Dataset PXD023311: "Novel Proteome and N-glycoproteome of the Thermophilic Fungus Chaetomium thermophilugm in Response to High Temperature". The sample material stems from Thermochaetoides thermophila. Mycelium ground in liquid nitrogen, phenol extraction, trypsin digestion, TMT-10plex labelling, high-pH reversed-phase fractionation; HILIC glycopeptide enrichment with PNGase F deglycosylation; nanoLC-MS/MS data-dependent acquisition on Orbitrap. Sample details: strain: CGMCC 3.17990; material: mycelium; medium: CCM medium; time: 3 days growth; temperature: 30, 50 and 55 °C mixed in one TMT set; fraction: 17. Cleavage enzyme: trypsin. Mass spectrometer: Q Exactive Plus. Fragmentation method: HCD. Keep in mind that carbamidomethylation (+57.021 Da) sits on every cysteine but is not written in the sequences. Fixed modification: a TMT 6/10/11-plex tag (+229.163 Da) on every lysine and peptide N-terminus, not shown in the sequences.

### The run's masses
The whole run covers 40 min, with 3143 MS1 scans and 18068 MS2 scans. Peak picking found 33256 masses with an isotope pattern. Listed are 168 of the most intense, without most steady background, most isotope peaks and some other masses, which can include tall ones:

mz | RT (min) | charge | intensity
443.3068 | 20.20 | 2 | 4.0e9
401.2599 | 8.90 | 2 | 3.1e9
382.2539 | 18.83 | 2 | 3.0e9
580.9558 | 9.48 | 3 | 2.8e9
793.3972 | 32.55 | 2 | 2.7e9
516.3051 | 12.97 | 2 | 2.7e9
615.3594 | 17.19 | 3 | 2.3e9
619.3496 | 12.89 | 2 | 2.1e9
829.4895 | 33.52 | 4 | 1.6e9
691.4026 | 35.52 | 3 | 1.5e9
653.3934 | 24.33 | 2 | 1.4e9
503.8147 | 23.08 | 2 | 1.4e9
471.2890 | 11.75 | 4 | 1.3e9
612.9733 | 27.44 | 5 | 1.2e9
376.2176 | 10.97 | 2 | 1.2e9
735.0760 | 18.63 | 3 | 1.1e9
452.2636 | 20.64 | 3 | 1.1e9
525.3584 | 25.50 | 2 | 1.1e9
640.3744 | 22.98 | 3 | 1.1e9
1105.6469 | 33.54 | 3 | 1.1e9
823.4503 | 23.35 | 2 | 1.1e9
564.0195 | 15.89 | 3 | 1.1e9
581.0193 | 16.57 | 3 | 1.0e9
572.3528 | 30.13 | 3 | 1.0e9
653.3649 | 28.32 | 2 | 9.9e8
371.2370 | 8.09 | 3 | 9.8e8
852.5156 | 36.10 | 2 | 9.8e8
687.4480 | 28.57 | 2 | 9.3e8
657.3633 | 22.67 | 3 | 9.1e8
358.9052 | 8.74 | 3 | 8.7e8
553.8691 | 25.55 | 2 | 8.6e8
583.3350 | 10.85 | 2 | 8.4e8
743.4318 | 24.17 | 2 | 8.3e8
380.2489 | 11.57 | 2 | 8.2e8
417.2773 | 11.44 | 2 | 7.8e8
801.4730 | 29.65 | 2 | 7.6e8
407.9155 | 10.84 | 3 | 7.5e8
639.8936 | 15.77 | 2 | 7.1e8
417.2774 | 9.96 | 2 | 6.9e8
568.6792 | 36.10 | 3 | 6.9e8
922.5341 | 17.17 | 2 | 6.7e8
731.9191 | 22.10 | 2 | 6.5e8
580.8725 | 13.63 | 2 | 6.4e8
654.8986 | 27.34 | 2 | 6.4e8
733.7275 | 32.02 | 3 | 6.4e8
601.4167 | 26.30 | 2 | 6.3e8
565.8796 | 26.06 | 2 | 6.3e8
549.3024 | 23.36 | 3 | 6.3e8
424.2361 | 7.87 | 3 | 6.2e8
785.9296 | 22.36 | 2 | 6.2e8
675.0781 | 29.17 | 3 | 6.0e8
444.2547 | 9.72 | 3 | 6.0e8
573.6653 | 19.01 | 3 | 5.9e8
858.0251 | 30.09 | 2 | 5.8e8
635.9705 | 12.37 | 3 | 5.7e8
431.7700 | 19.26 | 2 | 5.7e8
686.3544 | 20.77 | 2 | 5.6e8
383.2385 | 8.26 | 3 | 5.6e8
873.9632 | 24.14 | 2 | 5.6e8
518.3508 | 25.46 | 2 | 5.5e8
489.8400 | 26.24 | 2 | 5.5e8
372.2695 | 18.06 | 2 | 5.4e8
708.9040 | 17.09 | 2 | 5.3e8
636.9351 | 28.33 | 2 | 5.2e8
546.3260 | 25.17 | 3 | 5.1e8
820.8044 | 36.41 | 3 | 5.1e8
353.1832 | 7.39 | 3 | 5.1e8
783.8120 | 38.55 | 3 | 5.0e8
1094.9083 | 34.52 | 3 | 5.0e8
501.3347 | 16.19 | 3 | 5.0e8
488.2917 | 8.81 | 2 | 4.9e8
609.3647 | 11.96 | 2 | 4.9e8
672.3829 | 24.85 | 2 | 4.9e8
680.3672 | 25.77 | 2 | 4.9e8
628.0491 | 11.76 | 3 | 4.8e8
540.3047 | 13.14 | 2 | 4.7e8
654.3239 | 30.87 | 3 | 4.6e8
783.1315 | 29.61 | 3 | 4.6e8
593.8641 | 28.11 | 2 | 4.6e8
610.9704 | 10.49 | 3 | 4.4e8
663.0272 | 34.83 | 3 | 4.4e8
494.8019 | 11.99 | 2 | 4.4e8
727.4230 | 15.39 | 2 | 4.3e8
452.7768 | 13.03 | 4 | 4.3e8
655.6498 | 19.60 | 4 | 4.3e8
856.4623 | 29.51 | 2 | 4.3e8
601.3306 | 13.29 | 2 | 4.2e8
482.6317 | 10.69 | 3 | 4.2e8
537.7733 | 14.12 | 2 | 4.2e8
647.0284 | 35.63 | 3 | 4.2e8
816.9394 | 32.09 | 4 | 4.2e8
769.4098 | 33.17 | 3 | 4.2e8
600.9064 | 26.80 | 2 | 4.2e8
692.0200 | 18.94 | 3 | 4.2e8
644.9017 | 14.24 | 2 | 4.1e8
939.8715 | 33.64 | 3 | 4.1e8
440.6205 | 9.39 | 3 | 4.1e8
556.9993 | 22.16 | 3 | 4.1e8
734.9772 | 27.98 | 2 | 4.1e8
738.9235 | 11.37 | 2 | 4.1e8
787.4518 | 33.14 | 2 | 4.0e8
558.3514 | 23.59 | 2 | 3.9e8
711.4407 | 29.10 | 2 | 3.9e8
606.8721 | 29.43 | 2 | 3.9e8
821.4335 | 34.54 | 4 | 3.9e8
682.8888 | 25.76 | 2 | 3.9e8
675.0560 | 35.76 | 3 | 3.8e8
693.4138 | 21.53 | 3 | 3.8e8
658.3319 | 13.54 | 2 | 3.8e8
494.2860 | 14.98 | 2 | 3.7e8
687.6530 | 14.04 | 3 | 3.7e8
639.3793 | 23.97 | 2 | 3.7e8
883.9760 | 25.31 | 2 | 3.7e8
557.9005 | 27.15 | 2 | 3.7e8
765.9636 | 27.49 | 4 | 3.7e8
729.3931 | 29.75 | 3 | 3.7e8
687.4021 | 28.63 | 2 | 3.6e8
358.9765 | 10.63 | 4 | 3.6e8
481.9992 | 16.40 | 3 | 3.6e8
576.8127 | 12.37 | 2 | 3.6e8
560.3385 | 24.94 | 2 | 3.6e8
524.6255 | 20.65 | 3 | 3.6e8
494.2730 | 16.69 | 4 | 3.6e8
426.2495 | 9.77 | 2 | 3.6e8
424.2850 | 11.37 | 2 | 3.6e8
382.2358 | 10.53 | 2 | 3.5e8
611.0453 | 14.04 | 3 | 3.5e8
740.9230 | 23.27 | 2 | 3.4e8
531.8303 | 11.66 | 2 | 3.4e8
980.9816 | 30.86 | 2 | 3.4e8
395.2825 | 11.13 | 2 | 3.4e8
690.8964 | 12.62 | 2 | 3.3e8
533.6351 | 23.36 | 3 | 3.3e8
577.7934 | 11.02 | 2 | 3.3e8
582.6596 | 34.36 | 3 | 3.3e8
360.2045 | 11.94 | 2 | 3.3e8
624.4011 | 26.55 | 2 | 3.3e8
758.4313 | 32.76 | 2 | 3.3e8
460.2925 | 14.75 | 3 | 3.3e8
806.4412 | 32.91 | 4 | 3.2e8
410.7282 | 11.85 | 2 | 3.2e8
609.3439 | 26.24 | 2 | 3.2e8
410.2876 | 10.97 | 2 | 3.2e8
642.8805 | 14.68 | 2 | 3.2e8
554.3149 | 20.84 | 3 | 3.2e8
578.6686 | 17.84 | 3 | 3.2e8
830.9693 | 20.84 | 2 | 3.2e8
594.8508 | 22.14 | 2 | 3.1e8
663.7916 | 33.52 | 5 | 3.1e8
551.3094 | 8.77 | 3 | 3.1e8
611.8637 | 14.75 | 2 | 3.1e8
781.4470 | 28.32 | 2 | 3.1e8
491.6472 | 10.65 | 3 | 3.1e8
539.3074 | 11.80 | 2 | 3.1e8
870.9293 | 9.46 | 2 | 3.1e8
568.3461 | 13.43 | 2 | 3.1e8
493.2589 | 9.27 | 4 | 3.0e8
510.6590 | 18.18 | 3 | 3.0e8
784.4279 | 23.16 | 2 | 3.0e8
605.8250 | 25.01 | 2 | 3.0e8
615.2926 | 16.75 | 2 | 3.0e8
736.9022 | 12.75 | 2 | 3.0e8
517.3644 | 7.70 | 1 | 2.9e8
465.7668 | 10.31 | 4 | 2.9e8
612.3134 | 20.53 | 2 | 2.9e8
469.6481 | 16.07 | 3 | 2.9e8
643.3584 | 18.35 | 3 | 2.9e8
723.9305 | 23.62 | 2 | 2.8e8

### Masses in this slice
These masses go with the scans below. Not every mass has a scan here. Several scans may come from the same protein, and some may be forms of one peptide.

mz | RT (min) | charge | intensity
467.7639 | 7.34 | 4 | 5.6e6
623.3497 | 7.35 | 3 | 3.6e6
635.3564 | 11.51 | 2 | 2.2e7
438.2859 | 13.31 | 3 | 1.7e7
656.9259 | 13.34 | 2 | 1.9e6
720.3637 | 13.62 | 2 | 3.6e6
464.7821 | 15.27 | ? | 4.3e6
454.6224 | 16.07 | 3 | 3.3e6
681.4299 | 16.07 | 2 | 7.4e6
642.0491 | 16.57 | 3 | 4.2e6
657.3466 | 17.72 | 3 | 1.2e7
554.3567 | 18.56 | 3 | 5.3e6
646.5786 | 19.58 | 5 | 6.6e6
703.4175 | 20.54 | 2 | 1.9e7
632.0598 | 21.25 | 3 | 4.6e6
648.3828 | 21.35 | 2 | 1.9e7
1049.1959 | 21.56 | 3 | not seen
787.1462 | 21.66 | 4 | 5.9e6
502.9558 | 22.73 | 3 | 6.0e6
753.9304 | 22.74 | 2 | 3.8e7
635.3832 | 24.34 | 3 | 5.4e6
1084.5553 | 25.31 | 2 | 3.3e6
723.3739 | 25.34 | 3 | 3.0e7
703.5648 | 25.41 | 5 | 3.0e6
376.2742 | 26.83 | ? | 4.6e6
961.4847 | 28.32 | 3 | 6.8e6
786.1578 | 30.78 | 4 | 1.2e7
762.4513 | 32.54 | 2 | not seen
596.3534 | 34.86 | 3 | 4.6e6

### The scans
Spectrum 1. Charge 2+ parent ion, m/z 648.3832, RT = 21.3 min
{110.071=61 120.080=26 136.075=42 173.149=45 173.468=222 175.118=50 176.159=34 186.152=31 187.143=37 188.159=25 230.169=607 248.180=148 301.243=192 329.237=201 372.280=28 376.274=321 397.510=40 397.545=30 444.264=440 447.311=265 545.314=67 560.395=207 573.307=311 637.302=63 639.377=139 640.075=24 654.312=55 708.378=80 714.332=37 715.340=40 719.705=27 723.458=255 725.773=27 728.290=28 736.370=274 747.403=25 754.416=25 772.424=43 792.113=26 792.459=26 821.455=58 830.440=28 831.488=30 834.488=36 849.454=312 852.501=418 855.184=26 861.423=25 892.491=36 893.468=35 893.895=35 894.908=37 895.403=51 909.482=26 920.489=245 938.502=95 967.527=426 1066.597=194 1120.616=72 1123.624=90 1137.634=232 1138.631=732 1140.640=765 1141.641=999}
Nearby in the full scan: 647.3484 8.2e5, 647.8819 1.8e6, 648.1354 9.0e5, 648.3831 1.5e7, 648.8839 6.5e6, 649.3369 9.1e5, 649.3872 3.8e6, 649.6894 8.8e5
Fragment ions: Y immonium 136.075, tag ion 230.169, a1 301.243, b1 329.237, y1 376.274, b2 444.264, y2 447.311, a3 545.314, y3 560.395, b3 573.307, parent-H2O^2 639.377, a4 708.378, y4 723.458, b4 736.370, a5 821.455, y5-H2O 834.488, b5 849.454, y5 852.501, a6 892.491, b6 920.489, y6 967.527
Candidate: VDEYLAK
Confidence: 99%

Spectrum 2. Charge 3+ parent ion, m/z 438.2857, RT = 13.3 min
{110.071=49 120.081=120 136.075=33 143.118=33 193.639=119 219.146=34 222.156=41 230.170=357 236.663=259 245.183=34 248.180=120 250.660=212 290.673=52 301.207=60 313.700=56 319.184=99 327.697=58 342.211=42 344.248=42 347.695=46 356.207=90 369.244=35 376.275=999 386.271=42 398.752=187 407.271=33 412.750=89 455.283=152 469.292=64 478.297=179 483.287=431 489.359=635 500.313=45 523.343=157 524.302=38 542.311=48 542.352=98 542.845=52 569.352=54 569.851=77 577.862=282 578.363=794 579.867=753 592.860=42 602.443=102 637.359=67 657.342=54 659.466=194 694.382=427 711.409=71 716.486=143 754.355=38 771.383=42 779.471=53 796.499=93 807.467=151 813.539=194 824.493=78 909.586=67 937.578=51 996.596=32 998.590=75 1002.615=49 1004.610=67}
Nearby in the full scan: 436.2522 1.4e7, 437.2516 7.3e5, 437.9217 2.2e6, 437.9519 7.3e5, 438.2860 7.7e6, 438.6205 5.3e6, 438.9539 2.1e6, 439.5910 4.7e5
Fragment ions: b1^2 193.639, tag ion 230.170, y2^2 245.183, b2^2 250.660, b3-NH3^2 290.673, b4-NH3^2 319.184, b4^2 327.697, b5-NH3^2 347.695, b5^2 356.207, y1 376.275, b1 386.271, y6^2 407.271, b6^2 412.750, b7^2 469.292, b2-NH3 483.287, y2 489.359, b2 500.313, y3 602.443, b4-NH3 637.359, y4 659.466, b5-NH3 694.382, b5 711.409, y5 716.486, a6 796.499, b6-NH3 807.467, y6 813.539, b6 824.493, a7 909.586, b7 937.578
Candidate: RNPGGLLK
Confidence: 99%

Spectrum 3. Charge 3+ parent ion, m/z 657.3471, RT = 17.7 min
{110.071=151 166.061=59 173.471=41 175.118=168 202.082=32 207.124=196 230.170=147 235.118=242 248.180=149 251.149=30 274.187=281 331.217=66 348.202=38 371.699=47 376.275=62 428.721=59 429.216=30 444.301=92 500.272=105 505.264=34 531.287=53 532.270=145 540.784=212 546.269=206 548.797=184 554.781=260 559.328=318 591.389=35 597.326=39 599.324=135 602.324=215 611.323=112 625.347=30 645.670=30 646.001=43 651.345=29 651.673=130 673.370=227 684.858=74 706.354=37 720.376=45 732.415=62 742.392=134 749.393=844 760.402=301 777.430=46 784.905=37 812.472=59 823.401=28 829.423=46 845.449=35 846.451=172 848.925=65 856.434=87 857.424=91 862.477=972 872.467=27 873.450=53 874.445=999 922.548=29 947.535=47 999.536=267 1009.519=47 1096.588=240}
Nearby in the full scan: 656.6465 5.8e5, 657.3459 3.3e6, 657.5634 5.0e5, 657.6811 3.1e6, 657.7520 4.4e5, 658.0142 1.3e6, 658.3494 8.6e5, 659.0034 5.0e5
Fragment ions: H immonium 110.071, y1 175.118, internal NS 202.082, internal PH-CO 207.124, tag ion 230.170, internal PH 235.118, internal HL 251.149, y2 274.187, b1 331.217, internal PHL 348.202, b2 444.301, y8^2 500.272, y4 531.287, b8-NH3^2 546.269, y9^2 548.797, b8^2 554.781, b3 559.328, y5 602.324, b9^2 611.323, parent-H2O^3 651.345, parent-NH3^3 651.673, b4 673.370, b10^2 684.858, y12^2 706.354, b11^2 720.376, b5-H2O 742.392, y6 749.393, b5 760.402, y7-NH3 845.449, a6 846.451, b13^2 848.925, b6-H2O 856.434, b6-NH3 857.424, y7 862.477, b6 874.445, y8 999.536, y9 1096.588
Candidate: TIDNSNPHLFAQEVR
Confidence: 99%

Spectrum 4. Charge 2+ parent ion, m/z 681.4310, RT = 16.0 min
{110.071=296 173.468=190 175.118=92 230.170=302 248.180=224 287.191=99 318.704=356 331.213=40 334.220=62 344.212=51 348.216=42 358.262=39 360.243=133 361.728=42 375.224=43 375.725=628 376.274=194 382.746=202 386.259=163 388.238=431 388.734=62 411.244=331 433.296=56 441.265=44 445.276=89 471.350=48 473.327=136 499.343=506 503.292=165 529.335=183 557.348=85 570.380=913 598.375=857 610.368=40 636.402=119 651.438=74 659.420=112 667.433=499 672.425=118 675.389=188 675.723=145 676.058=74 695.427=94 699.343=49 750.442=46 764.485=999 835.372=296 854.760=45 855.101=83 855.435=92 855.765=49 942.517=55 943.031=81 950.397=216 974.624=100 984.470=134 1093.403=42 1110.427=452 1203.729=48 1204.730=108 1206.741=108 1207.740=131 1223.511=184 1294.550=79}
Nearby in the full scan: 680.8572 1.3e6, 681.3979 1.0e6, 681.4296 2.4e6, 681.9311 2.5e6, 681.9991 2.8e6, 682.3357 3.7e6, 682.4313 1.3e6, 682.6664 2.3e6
Fragment ions: tag ion 230.170, b1 287.191, y4^2 334.220, y1-H2O 358.262, a2 360.243, y1 376.274, y5^2 382.746, b2 388.238, y2 473.327, y8-H2O^2 529.335, y3 570.380, b4 598.375, y4 667.433, parent-H2O^2 672.425, b5 695.427, y5 764.485, y7 974.624
Candidate: GTPLPPPPK
Confidence: 99%
Likely also present: GVIHNALCDGCDNTIR, 3+, precursor 682.00. Ions: y1 175.118, b2 386.259, b3 499.343, y4 503.292, b4 636.402, b5 750.442, y7 835.372, y8 950.397, y9 1110.427, y10 1223.511, y11 1294.550

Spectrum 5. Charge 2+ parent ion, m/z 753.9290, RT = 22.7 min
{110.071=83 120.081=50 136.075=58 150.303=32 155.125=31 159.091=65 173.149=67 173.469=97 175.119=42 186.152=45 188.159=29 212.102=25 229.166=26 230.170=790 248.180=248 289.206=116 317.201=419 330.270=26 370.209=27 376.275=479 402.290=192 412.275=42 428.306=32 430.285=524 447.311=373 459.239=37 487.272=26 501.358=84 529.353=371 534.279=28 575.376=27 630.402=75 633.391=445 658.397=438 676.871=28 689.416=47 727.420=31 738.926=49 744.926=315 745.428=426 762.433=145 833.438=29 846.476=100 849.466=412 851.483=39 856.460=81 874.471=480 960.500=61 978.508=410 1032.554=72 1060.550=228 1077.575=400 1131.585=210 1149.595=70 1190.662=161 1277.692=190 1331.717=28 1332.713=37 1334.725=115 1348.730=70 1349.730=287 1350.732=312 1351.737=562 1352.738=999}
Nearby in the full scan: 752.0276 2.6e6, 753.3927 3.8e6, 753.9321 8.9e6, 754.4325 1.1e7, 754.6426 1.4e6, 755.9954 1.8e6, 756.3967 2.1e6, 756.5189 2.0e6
Fragment ions: W immonium 159.091, tag ion 230.170, a1 289.206, b1 317.201, y1 376.275, a2 402.290, b2-H2O 412.275, b2 430.285, y2 447.311, a3 501.358, b3 529.353, a4 630.402, y3 633.391, b4 658.397, b5-H2O 727.420, parent-H2O^2 744.926, b5 745.428, y4 762.433, a6 846.476, y5 849.466, b6-H2O 856.460, b6 874.471, y6-H2O 960.500, y6 978.508, a7 1032.554, b7 1060.550, y7 1077.575, b8 1131.585, y8 1190.662
Candidate: SIVESEWAK
Confidence: 99%

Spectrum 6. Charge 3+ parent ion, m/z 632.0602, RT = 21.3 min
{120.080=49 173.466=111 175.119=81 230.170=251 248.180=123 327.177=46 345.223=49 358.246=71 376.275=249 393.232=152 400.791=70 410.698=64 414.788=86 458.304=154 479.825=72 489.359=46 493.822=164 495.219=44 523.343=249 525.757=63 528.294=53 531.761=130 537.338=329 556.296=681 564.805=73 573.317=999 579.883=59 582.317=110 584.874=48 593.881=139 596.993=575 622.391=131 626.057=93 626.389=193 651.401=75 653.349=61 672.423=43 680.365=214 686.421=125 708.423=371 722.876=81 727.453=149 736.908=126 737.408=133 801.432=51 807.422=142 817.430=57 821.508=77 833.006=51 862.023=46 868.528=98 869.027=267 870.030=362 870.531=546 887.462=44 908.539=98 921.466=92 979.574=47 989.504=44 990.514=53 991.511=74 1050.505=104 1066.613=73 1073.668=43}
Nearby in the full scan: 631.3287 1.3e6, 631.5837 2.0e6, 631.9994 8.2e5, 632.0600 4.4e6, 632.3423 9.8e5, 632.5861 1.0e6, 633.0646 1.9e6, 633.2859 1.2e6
Fragment ions: F immonium 120.080, tag ion 230.170, b2^2 358.246, y1 376.275, b3^2 414.788, b4^2 458.304, b5^2 493.822, y2 523.343, b6^2 537.338, b7-H2O^2 584.874, b7^2 593.881, b8^2 622.391, parent-H2O^3 626.057, parent-NH3^3 626.389, y3 651.401, b9^2 686.421, y4 708.423, y5 821.508, y6 908.539, y7 979.574, y8 1066.613, b6 1073.668
Candidate: KQLSASLGQFK
Confidence: 99%
Likely also present: YYPPGNELVDPNRECIK, 4+, precursor 631.33. Ions: y2 489.359, b2 556.296, b3 653.349, b5 807.422, b6 921.466, b7 1050.505

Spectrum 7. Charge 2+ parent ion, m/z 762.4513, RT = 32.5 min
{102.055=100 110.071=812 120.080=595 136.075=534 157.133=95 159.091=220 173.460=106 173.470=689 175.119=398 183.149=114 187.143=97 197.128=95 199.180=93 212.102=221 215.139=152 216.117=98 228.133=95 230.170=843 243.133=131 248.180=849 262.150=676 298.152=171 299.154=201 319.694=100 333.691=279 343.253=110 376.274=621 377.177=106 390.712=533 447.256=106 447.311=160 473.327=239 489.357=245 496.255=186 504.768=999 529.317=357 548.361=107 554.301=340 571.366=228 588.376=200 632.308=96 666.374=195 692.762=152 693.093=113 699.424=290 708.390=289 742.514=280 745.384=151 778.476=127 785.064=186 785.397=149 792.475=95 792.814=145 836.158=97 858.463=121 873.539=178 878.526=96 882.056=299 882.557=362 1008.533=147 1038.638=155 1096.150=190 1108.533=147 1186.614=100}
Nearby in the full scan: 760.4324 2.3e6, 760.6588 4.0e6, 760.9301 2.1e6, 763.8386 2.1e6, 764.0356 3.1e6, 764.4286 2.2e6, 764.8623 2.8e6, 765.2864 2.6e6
Fragment ions: no ion series assigned
Candidate: unknown

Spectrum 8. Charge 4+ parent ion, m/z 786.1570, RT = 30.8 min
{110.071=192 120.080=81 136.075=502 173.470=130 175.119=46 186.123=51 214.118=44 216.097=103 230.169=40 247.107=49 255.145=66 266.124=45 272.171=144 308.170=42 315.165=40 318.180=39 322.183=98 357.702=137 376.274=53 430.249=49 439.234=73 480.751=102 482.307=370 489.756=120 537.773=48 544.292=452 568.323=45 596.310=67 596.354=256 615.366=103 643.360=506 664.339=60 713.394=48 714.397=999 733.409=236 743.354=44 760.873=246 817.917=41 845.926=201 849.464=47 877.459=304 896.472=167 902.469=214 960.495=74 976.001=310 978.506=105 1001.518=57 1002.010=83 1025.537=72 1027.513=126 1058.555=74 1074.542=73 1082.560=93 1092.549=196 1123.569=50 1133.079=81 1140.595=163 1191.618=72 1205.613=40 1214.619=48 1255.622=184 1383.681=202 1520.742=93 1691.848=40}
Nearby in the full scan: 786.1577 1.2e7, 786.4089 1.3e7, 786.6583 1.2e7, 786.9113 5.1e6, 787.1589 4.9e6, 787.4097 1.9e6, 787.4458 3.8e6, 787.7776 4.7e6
Fragment ions: H immonium 110.071, F immonium 120.080, Y immonium 136.075, y1 175.119, internal NV-CO 186.123, internal NV 214.118, internal TN 216.097, tag ion 230.169, y2-NH3 255.145, internal HQ 266.124, y2 272.171, internal GLH 308.170, internal TNV 315.165, internal FLG 318.180, b2 430.249, y4 482.307, b3 544.292, y5 596.354, a4 615.366, b4 643.360, b5 714.397, y6 733.409, y12^2 760.873, y14^2 845.926, a6 849.464, b6 877.459, y7 896.472, y15^2 902.469, b7-H2O 960.495, y16^2 976.001, b7 978.506, b16^2 1001.518, y17^2 1025.537, y8 1027.513, b8-H2O 1074.542, y18^2 1082.560, b8 1092.549, b18^2 1123.569, y19^2 1133.079, y9 1140.595, b9 1191.618, y20-H2O^2 1205.613, y20^2 1214.619, y10 1255.622, y11 1383.681, y12 1520.742
Candidate: AENVAYTNVFLGLHQDLMYHNPIPR
Confidence: 99%

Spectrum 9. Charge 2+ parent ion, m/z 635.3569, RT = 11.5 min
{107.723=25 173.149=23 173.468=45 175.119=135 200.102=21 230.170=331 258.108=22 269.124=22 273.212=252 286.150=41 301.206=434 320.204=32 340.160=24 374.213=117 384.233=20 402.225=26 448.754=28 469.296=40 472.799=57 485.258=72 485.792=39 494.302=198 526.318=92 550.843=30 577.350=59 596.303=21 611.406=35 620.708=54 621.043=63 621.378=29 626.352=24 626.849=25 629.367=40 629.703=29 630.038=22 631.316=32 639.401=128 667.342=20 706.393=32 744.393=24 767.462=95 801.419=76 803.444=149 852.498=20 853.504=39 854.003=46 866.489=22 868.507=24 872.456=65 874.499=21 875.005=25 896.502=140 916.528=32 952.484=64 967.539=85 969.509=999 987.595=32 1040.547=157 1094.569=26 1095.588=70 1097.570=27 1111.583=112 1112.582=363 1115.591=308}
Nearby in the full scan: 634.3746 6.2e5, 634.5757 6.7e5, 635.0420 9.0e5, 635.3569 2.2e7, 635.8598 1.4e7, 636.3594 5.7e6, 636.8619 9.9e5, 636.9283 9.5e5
Fragment ions: y1 175.119, internal AQ 200.102, tag ion 230.170, internal QE 258.108, a1 273.212, y2-NH3 286.150, b1 301.206, y3 374.213, b3 469.296, y9^2 485.258, b4 526.318, internal PAGLQE 596.303, a5 611.406, parent-H2O^2 626.352, parent-NH3^2 626.849, y5 631.316, b5 639.401, y6 744.393, b6 767.462, y7 801.419, a7 868.507, y8 872.456, b7 896.502, y9-NH3 952.484, b8 967.539, y9 969.509, b9 1095.588
Candidate: APAGLQEAQR
Confidence: 99%

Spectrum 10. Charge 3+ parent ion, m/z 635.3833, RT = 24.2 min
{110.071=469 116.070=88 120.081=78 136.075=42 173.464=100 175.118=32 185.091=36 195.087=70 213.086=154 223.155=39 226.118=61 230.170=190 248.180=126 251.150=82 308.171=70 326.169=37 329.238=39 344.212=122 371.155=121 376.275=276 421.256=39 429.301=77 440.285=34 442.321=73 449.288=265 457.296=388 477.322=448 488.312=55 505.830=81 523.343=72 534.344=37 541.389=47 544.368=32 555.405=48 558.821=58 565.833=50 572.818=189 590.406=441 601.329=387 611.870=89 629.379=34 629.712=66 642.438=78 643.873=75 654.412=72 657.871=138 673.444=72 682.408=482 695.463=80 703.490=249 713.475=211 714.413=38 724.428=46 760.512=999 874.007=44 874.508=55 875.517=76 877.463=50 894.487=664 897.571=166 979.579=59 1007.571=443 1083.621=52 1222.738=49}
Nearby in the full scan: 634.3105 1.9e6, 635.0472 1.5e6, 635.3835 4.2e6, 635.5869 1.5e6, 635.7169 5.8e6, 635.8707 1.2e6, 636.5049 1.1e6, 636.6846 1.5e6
Fragment ions: H immonium 110.071, internal PD-CO 185.091, internal HG 195.087, internal PD 213.086, internal LH-CO 223.155, internal PQ 226.118, tag ion 230.170, internal LH 251.150, internal LHG 308.171, internal PDL 326.169, b1 344.212, y1 376.275, internal LHGL 421.256, a2 429.301, y6-H2O^2 440.285, y6^2 449.288, b2 457.296, y2 477.322, y7^2 505.830, b8^2 572.818, y3 590.406, b9^2 601.329, y9^2 611.870, parent-H2O^3 629.379, parent-NH3^3 629.712, a4 654.412, b10^2 657.871, b4 682.408, y4 703.490, b11^2 714.413, y11^2 724.428, y5 760.512, b6-NH3 877.463, b6 894.487, y6 897.571, a7 979.579, b7 1007.571, y9 1222.738
Candidate: NLPQPDLHGLITK
Confidence: 99%

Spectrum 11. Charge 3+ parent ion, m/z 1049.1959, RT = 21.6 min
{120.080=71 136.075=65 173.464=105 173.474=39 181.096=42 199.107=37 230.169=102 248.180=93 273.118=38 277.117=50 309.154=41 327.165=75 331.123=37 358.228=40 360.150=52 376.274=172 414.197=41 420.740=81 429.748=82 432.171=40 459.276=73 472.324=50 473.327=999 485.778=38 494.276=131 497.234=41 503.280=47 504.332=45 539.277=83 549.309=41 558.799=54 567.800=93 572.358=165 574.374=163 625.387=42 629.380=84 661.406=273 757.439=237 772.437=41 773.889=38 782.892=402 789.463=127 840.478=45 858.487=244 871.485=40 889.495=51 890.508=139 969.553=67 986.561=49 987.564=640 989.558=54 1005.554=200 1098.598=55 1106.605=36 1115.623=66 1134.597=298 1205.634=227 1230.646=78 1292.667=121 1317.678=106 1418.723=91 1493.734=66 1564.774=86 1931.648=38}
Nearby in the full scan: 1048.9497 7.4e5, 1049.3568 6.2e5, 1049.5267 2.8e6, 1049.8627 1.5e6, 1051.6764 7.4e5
Fragment ions: F immonium 120.080, Y immonium 136.075, internal PT-H2O 181.096, internal PT 199.107, tag ion 230.169, internal SNA 273.118, internal FE 277.117, internal QPT-H2O 309.154, internal QPT 327.165, internal SDQ 331.123, b2 358.228, internal ASSN 360.150, y1 376.274, internal PTQS 414.197, internal TSDQ 432.171, b3 459.276, y2 473.327, y8-H2O^2 549.309, b4 572.358, y3 574.374, b5 629.380, y4 661.406, b6 757.439, y5-NH3 772.437, y12-NH3^2 782.892, y5 789.463, b7-H2O 840.478, b7 858.487, y6 890.508, y7-H2O 969.553, y7 987.564, b8 1005.554, y8-NH3 1098.598, a9 1106.605, y8 1115.623, b9 1134.597, b10 1205.634, y9 1230.646, b11 1292.667, y10 1317.678, y11 1418.723, b13 1493.734, b14 1564.774
Candidate: GATIGQTFEASSNAYTSDQPTQSTPK
Confidence: 99%

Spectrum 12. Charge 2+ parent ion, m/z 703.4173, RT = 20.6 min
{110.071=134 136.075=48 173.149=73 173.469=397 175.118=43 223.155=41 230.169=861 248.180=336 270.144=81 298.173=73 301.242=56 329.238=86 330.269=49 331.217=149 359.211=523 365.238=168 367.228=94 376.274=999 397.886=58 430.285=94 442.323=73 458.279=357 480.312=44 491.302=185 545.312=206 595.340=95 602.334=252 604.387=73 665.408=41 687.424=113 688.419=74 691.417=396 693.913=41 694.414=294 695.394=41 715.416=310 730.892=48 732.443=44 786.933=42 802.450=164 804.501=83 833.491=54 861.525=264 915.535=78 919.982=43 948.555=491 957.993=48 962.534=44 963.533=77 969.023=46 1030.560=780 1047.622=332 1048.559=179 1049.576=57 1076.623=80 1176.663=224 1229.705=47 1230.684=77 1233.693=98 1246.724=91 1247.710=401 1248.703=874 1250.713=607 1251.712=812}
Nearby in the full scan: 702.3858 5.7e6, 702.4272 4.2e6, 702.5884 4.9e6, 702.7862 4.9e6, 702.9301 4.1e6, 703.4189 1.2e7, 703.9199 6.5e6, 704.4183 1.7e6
Fragment ions: tag ion 230.169, a1 331.217, b1 359.211, y1 376.274, a2 430.285, b2 458.279, y2 491.302, b3 545.312, b4 602.334, y3 604.387, a5 687.424, y4 691.417, parent-H2O^2 694.414, b5 715.416, b6 802.450, y5 804.501, y6 861.525, b7 915.535, y7 948.555, b8 1030.560, y8 1047.622
Candidate: EVSGISLDK
Confidence: 99%

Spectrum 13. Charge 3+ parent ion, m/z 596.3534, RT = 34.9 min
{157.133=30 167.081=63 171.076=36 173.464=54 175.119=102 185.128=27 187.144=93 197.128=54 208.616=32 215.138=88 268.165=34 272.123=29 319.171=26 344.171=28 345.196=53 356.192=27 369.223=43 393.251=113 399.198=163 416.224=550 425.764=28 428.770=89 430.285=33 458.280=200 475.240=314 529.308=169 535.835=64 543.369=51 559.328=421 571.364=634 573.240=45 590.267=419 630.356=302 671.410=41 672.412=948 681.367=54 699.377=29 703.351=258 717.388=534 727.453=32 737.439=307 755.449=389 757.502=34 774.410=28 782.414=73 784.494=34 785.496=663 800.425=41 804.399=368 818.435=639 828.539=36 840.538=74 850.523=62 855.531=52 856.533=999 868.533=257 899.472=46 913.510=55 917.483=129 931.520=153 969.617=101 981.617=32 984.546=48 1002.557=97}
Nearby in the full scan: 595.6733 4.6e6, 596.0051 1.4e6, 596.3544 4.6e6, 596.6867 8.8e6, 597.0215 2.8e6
Fragment ions: internal LA-CO 157.133, y1 175.119, internal LA 185.128, internal LT-CO 187.144, internal LT-H2O 197.128, y4^2 208.616, internal LT 215.138, internal LPG 268.165, y3 319.171, y4-NH3 399.198, y4 416.224, y5 529.308, b3 559.328, y6 630.356, b4 672.412, y7-H2O 699.377, y7 717.388, a5 757.502, b5 785.496, y8-H2O 800.425, y8 818.435, a6 828.539, b6 856.533, y9-H2O 913.510, y9 931.520, b7 969.617, y10-H2O 984.546, y10 1002.557
Candidate: LTDLLALTSTLPGSR
Confidence: 98%

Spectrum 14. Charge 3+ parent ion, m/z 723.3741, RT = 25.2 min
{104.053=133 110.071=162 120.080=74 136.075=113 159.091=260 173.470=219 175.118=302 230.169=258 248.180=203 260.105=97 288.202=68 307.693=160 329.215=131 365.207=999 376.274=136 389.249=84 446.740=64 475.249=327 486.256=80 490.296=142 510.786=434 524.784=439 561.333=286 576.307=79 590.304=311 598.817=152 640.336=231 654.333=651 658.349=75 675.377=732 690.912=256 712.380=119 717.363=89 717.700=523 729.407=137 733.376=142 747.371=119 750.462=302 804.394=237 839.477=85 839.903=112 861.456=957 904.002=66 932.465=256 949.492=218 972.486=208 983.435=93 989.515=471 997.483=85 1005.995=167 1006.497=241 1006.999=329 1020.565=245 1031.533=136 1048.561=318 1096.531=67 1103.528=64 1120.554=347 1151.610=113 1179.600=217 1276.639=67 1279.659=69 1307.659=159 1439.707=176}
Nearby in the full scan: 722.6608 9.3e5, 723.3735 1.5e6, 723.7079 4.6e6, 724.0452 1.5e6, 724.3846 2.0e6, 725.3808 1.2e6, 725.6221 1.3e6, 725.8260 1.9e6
Fragment ions: M immonium 104.053, Y immonium 136.075, W immonium 159.091, y1 175.118, tag ion 230.169, internal MQ 260.105, y2 288.202, b3^2 307.693, b4^2 365.207, y3 389.249, b5^2 446.740, b6^2 475.249, y8-H2O^2 486.256, y4 490.296, b7^2 524.784, y5 561.333, b8^2 590.304, b9^2 654.333, y6-NH3 658.349, y6 675.377, b4-NH3 712.380, parent-H2O^3 717.363, parent-NH3^3 717.700, b4 729.407, b10^2 747.371, b11^2 804.394, y7 861.456, b6-NH3 932.465, b6 949.492, y8-NH3 972.486, y8 989.515, a7 1020.565, b7-NH3 1031.533, b7 1048.561, y9-NH3 1103.528, y9 1120.554, a8 1151.610, b8 1179.600, y11 1276.639, a9 1279.659, b9 1307.659, y12 1439.707
Candidate: LRDDYGVMQWNATTLR
Confidence: 99%

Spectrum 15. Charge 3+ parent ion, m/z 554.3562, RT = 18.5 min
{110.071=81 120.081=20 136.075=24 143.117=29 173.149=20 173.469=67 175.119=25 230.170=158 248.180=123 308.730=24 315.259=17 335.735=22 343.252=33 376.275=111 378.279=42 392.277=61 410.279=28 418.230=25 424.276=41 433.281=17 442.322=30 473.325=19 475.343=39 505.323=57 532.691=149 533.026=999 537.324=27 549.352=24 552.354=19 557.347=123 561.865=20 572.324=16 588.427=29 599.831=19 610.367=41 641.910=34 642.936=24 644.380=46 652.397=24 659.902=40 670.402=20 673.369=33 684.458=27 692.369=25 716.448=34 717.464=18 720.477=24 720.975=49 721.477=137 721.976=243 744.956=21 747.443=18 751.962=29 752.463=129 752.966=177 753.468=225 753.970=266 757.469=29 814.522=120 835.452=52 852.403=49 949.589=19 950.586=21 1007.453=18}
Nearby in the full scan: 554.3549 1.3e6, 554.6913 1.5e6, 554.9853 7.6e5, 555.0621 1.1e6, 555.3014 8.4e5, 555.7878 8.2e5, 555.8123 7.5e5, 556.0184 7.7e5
Fragment ions: tag ion 230.170, y1 376.275, b3^2 424.276, y2 475.343, parent-CH4SO^3 533.026, b5^2 537.324, y3 588.427, y7^2 642.936, b2-H2O 716.448, y4 717.464, y5 814.522
Candidate: M[Oxidation]KIPEIVK
Confidence: 90%

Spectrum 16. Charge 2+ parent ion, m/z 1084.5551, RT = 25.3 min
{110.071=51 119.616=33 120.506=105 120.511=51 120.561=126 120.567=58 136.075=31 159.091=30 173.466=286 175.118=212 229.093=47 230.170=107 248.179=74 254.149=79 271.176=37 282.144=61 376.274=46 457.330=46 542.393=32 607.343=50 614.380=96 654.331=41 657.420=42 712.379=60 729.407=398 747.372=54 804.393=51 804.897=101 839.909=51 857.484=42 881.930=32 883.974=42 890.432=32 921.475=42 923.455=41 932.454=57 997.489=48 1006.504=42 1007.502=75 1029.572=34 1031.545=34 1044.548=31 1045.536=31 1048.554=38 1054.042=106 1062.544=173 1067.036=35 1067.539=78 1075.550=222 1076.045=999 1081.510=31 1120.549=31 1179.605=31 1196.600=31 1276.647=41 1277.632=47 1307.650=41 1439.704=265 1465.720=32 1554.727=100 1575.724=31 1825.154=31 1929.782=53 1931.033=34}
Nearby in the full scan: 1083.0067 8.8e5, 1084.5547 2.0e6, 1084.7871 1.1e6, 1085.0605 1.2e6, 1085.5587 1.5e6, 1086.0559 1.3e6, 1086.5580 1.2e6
The same neutral mass as scan 14, in a different charge state and at about the same time. The peaks in common include scan 14's b9, b9^2, b10^2, b11^2, y1, y9, y11 and y12.
Fragment ions: Y immonium 136.075, W immonium 159.091, y1 175.118, tag ion 230.170, y2-NH3 271.176, b3 614.380, b9^2 654.331, b4-NH3 712.379, b4 729.407, b10^2 747.372, b11^2 804.393, b12^2 839.909, b13-NH3^2 881.930, b13^2 890.432, b6-NH3 932.454, b15^2 997.489, b7 1048.554, parent-H2O^2 1075.550, parent-NH3^2 1076.045, y9 1120.549, b8 1179.605, y11 1276.647, b9 1307.650, y12 1439.704, y13 1554.727
Candidate: LRDDYGVMQWNATTLR
Confidence: 99%

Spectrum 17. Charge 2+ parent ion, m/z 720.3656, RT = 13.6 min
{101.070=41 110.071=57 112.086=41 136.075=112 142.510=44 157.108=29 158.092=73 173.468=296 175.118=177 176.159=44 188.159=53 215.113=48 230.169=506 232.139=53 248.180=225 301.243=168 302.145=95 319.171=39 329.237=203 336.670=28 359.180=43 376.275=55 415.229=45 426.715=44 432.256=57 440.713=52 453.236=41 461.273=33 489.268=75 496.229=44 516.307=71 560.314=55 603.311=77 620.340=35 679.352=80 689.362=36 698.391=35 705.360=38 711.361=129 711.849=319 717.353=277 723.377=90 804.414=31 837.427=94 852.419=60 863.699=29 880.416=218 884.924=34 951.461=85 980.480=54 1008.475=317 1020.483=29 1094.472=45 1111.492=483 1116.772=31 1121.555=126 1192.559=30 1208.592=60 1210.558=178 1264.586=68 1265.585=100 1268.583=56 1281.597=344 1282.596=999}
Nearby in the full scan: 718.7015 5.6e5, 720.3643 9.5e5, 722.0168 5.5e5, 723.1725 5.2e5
Fragment ions: Q immonium 101.070, R-NH3 immonium 112.086, Y immonium 136.075, y1-H2O 157.108, y1-NH3 158.092, y1 175.118, y2-NH3 215.113, tag ion 230.169, y2 232.139, a1 301.243, y3-NH3 302.145, y3 319.171, b1 329.237, y4-NH3 415.229, y4 432.256, a2 461.273, b2 489.268, y5 560.314, b3 603.311, a4 689.362, y6-H2O 705.360, parent-H2O^2 711.361, parent-NH3^2 711.849, b4 717.353, y6 723.377, y7 837.427, a5 852.419, b5 880.416, y8 951.461, a6 980.480, b6 1008.475, y9-NH3 1094.472, y9 1111.492, b7 1121.555, b8 1208.592
Candidate: VCNNYQLSGR
Confidence: 99%

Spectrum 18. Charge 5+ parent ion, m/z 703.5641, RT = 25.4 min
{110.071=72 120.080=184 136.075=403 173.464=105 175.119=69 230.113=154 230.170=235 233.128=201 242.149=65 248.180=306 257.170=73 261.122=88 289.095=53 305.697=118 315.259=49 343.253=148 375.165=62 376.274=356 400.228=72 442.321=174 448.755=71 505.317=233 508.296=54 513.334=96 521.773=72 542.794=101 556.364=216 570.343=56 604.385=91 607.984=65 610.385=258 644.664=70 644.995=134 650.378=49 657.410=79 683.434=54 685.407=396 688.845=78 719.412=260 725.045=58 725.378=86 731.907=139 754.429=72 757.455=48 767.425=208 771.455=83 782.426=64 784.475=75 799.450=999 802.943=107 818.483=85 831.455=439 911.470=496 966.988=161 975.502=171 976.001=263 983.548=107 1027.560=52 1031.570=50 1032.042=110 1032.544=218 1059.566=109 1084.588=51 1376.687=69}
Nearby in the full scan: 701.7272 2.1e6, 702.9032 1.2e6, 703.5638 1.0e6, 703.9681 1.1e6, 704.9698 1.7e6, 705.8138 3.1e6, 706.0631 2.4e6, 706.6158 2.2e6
Fragment ions: no ion series assigned
Candidate: unidentified

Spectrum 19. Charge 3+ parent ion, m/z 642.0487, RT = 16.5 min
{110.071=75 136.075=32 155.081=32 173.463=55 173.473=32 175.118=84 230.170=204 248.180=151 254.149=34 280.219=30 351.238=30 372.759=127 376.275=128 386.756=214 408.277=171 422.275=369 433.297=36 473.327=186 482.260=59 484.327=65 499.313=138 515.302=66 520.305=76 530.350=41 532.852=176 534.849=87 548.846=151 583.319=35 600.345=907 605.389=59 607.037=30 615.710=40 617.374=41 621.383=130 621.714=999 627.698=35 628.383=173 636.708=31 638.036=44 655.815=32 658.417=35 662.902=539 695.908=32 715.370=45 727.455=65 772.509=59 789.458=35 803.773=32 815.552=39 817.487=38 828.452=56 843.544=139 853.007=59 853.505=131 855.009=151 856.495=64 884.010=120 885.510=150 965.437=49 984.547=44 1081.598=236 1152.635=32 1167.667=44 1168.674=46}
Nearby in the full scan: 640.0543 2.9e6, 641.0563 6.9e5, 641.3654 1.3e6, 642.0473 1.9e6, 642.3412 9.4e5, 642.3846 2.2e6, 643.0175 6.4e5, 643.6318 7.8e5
Fragment ions: internal PG 155.081, y1 175.118, tag ion 230.170, internal PGV 254.149, b2^2 351.238, b3^2 386.756, b4^2 422.275, internal PGVID 482.260, b6^2 499.313, b7^2 548.846, y5-NH3 583.319, y5 600.345, b8^2 605.389, b9^2 662.902, y6 715.370, b3 772.509, a4 815.552, y7 828.452, b4 843.544, y9 984.547, y10 1081.598, y11 1152.635
Candidate: KNAAPGVIDPSQIR
Confidence: 99%

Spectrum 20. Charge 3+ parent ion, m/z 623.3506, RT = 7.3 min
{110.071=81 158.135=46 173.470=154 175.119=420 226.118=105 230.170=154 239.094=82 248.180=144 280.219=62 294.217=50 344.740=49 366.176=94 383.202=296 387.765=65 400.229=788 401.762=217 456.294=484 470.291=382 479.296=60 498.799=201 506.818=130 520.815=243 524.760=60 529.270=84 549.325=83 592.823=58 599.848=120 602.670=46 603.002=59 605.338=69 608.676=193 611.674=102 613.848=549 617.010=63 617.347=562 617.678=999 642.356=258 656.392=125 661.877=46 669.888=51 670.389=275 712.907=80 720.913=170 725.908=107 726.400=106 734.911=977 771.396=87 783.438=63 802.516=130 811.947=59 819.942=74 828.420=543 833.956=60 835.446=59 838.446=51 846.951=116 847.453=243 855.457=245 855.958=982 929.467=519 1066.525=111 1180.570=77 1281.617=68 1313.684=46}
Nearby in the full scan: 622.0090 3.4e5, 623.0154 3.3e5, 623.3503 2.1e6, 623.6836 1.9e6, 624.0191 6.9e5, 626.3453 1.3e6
Fragment ions: H immonium 110.071, y1 175.119, internal PQ 226.118, tag ion 230.170, b1^2 294.217, b2^2 344.740, y3-NH3 383.202, y3 400.229, b3^2 401.762, b4^2 470.291, b5^2 520.815, y9-H2O^2 524.760, y4 529.270, b6^2 549.325, b7-NH3^2 605.338, b7^2 613.848, parent-H2O^3 617.347, parent-NH3^3 617.678, y5 642.356, b8-NH3^2 661.877, b8^2 670.389, b9-H2O^2 725.908, b9-NH3^2 726.400, b9^2 734.911, y6 771.396, b10^2 783.438, b3 802.516, y7 828.420, y8 929.467, y9 1066.525, y10 1180.570, y11 1281.617
Candidate: KTNHTGELEPQR
Confidence: 99%

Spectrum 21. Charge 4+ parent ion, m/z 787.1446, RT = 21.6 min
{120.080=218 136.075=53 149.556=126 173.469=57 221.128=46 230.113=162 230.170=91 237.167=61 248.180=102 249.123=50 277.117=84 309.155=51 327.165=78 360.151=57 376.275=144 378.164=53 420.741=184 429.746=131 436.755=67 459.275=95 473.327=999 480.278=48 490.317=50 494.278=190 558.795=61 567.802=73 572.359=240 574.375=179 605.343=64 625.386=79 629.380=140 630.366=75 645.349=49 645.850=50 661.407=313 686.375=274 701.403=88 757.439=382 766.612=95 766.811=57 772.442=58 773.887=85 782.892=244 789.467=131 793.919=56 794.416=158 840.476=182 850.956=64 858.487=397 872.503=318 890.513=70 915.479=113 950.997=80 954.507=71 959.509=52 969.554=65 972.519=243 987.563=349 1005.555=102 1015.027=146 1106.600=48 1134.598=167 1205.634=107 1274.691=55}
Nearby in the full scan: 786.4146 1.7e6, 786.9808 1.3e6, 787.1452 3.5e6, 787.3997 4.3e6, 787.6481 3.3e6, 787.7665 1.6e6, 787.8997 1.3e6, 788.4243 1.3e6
The same neutral mass as scan 11, in a different charge state and at about the same time. Shared peaks include scan 11's b10, y1, y2, y3, y4, y5, y6 and y7.
Fragment ions: F immonium 120.080, Y immonium 136.075, internal TF-CO 221.128, internal QT 230.113, tag ion 230.170, y2^2 237.167, internal TF 249.123, internal FE 277.117, internal QPT-H2O 309.155, internal QPT 327.165, internal ASSN 360.151, y1 376.275, internal TFE 378.164, y6-H2O^2 436.755, b3 459.275, y2 473.327, b4 572.359, y3 574.375, b5 629.380, y4 661.407, b6 757.439, y5-NH3 772.442, parent-NH3^4 782.892, y5 789.467, b7-H2O 840.476, b7 858.487, y6-H2O 872.503, y6 890.513, y7-H2O 969.554, y7 987.563, b8 1005.555, a9 1106.600, b9 1134.598, b10 1205.634
Candidate: GATIGQTFEASSNAYTSDQPTQSTPK
Confidence: 99%

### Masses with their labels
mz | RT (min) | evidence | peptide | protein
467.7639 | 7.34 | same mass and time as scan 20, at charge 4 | KTNHTGELEPQR | Putative ubiquitin binding protein (G0RZS8)
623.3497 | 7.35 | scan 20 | KTNHTGELEPQR | Putative ubiquitin binding protein (G0RZS8)
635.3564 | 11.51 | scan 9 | APAGLQEAQR | Putative ubiquitin binding protein (G0RZS8)
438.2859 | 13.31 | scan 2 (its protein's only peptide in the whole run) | RNPGGLLK | Exosome complex component RRP45 (G0S755) (rests on one peptide)
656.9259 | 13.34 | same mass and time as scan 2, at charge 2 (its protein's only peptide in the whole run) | RNPGGLLK | Exosome complex component RRP45 (G0S755) (rests on one peptide)
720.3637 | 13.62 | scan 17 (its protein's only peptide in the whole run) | VCNNYQLSGR | C3H1-type domain-containing protein (G0S2Y3) (rests on one peptide)
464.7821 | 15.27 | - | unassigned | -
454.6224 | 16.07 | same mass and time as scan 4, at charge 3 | GTPLPPPPK | PDZ GRASP-type domain-containing protein (G0SGT0)
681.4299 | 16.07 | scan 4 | GTPLPPPPK | PDZ GRASP-type domain-containing protein (G0SGT0)
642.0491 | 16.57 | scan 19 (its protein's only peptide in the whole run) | KNAAPGVIDPSQIR | PAC1 (rests on one peptide)
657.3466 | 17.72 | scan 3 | TIDNSNPHLFAQEVR | PDZ GRASP-type domain-containing protein (G0SGT0)
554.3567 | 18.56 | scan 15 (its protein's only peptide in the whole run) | M[Oxidation]KIPEIVK | DUF1996 domain-containing protein (G0SG66) (rests on one peptide)
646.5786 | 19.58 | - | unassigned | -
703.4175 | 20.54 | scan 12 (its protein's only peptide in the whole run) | EVSGISLDK | non-specific serine/threonine protein kinase (G0RZT6) (rests on one peptide)
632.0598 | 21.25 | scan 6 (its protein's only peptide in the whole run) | KQLSASLGQFK | A-kinase anchor protein 7-like phosphoesterase domain-containing protein (G0S1I4) (rests on one peptide)
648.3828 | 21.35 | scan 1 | VDEYLAK | 3-keto-steroid reductase (G0SA28)
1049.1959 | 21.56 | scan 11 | GATIGQTFEASSNAYTSDQPTQSTPK | Putative ubiquitin binding protein (G0RZS8)
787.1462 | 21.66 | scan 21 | GATIGQTFEASSNAYTSDQPTQSTPK | Putative ubiquitin binding protein (G0RZS8)
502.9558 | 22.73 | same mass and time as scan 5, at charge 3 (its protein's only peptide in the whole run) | SIVESEWAK | Uncharacterized protein (G0SDR5) (rests on one peptide)
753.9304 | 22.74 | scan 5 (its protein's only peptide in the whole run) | SIVESEWAK | Uncharacterized protein (G0SDR5) (rests on one peptide)
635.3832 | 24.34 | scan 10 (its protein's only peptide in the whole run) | NLPQPDLHGLITK | Sorting nexin MVP1 (G0SFU7) (rests on one peptide)
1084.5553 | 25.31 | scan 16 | LRDDYGVMQWNATTLR | Gamma-butyrobetaine hydroxylase-like protein (G0S378)
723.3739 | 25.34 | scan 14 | LRDDYGVMQWNATTLR | Gamma-butyrobetaine hydroxylase-like protein (G0S378)
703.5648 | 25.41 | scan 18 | unassigned | -
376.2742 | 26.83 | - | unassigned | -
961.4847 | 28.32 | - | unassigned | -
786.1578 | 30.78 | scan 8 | AENVAYTNVFLGLHQDLMYHNPIPR | Gamma-butyrobetaine hydroxylase-like protein (G0S378)
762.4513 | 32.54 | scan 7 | unassigned | -
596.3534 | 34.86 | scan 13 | LTDLLALTSTLPGSR | 3-keto-steroid reductase (G0SA28)

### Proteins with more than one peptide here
- Scans 1 and 13: 2 peptides of 3-keto-steroid reductase (CTHT_0040790, G0SA28, Chaetomium thermophilum). These scans cover residues 253-267 and 439-445 of its 450 residues.
- Scans 3 and 4: 2 peptides of PDZ GRASP-type domain-containing protein (CTHT_0067440, G0SGT0, Chaetomium thermophilum). These scans cover residues 55-69 and 312-320 of its 357 residues.
- Scans 8, 14 and 16: 2 peptides of Gamma-butyrobetaine hydroxylase-like protein (CTHT_0019990, G0S378, Chaetomium thermophilum). These scans cover residues 144-159 and 344-368 of its 617 residues.
- Scans 9, 11, 20 and 21: 3 peptides of Putative ubiquitin binding protein (CTHT_0004050, G0RZS8, Chaetomium thermophilum). These scans cover residues 184-195, 472-497 and 561-570 of its 803 residues.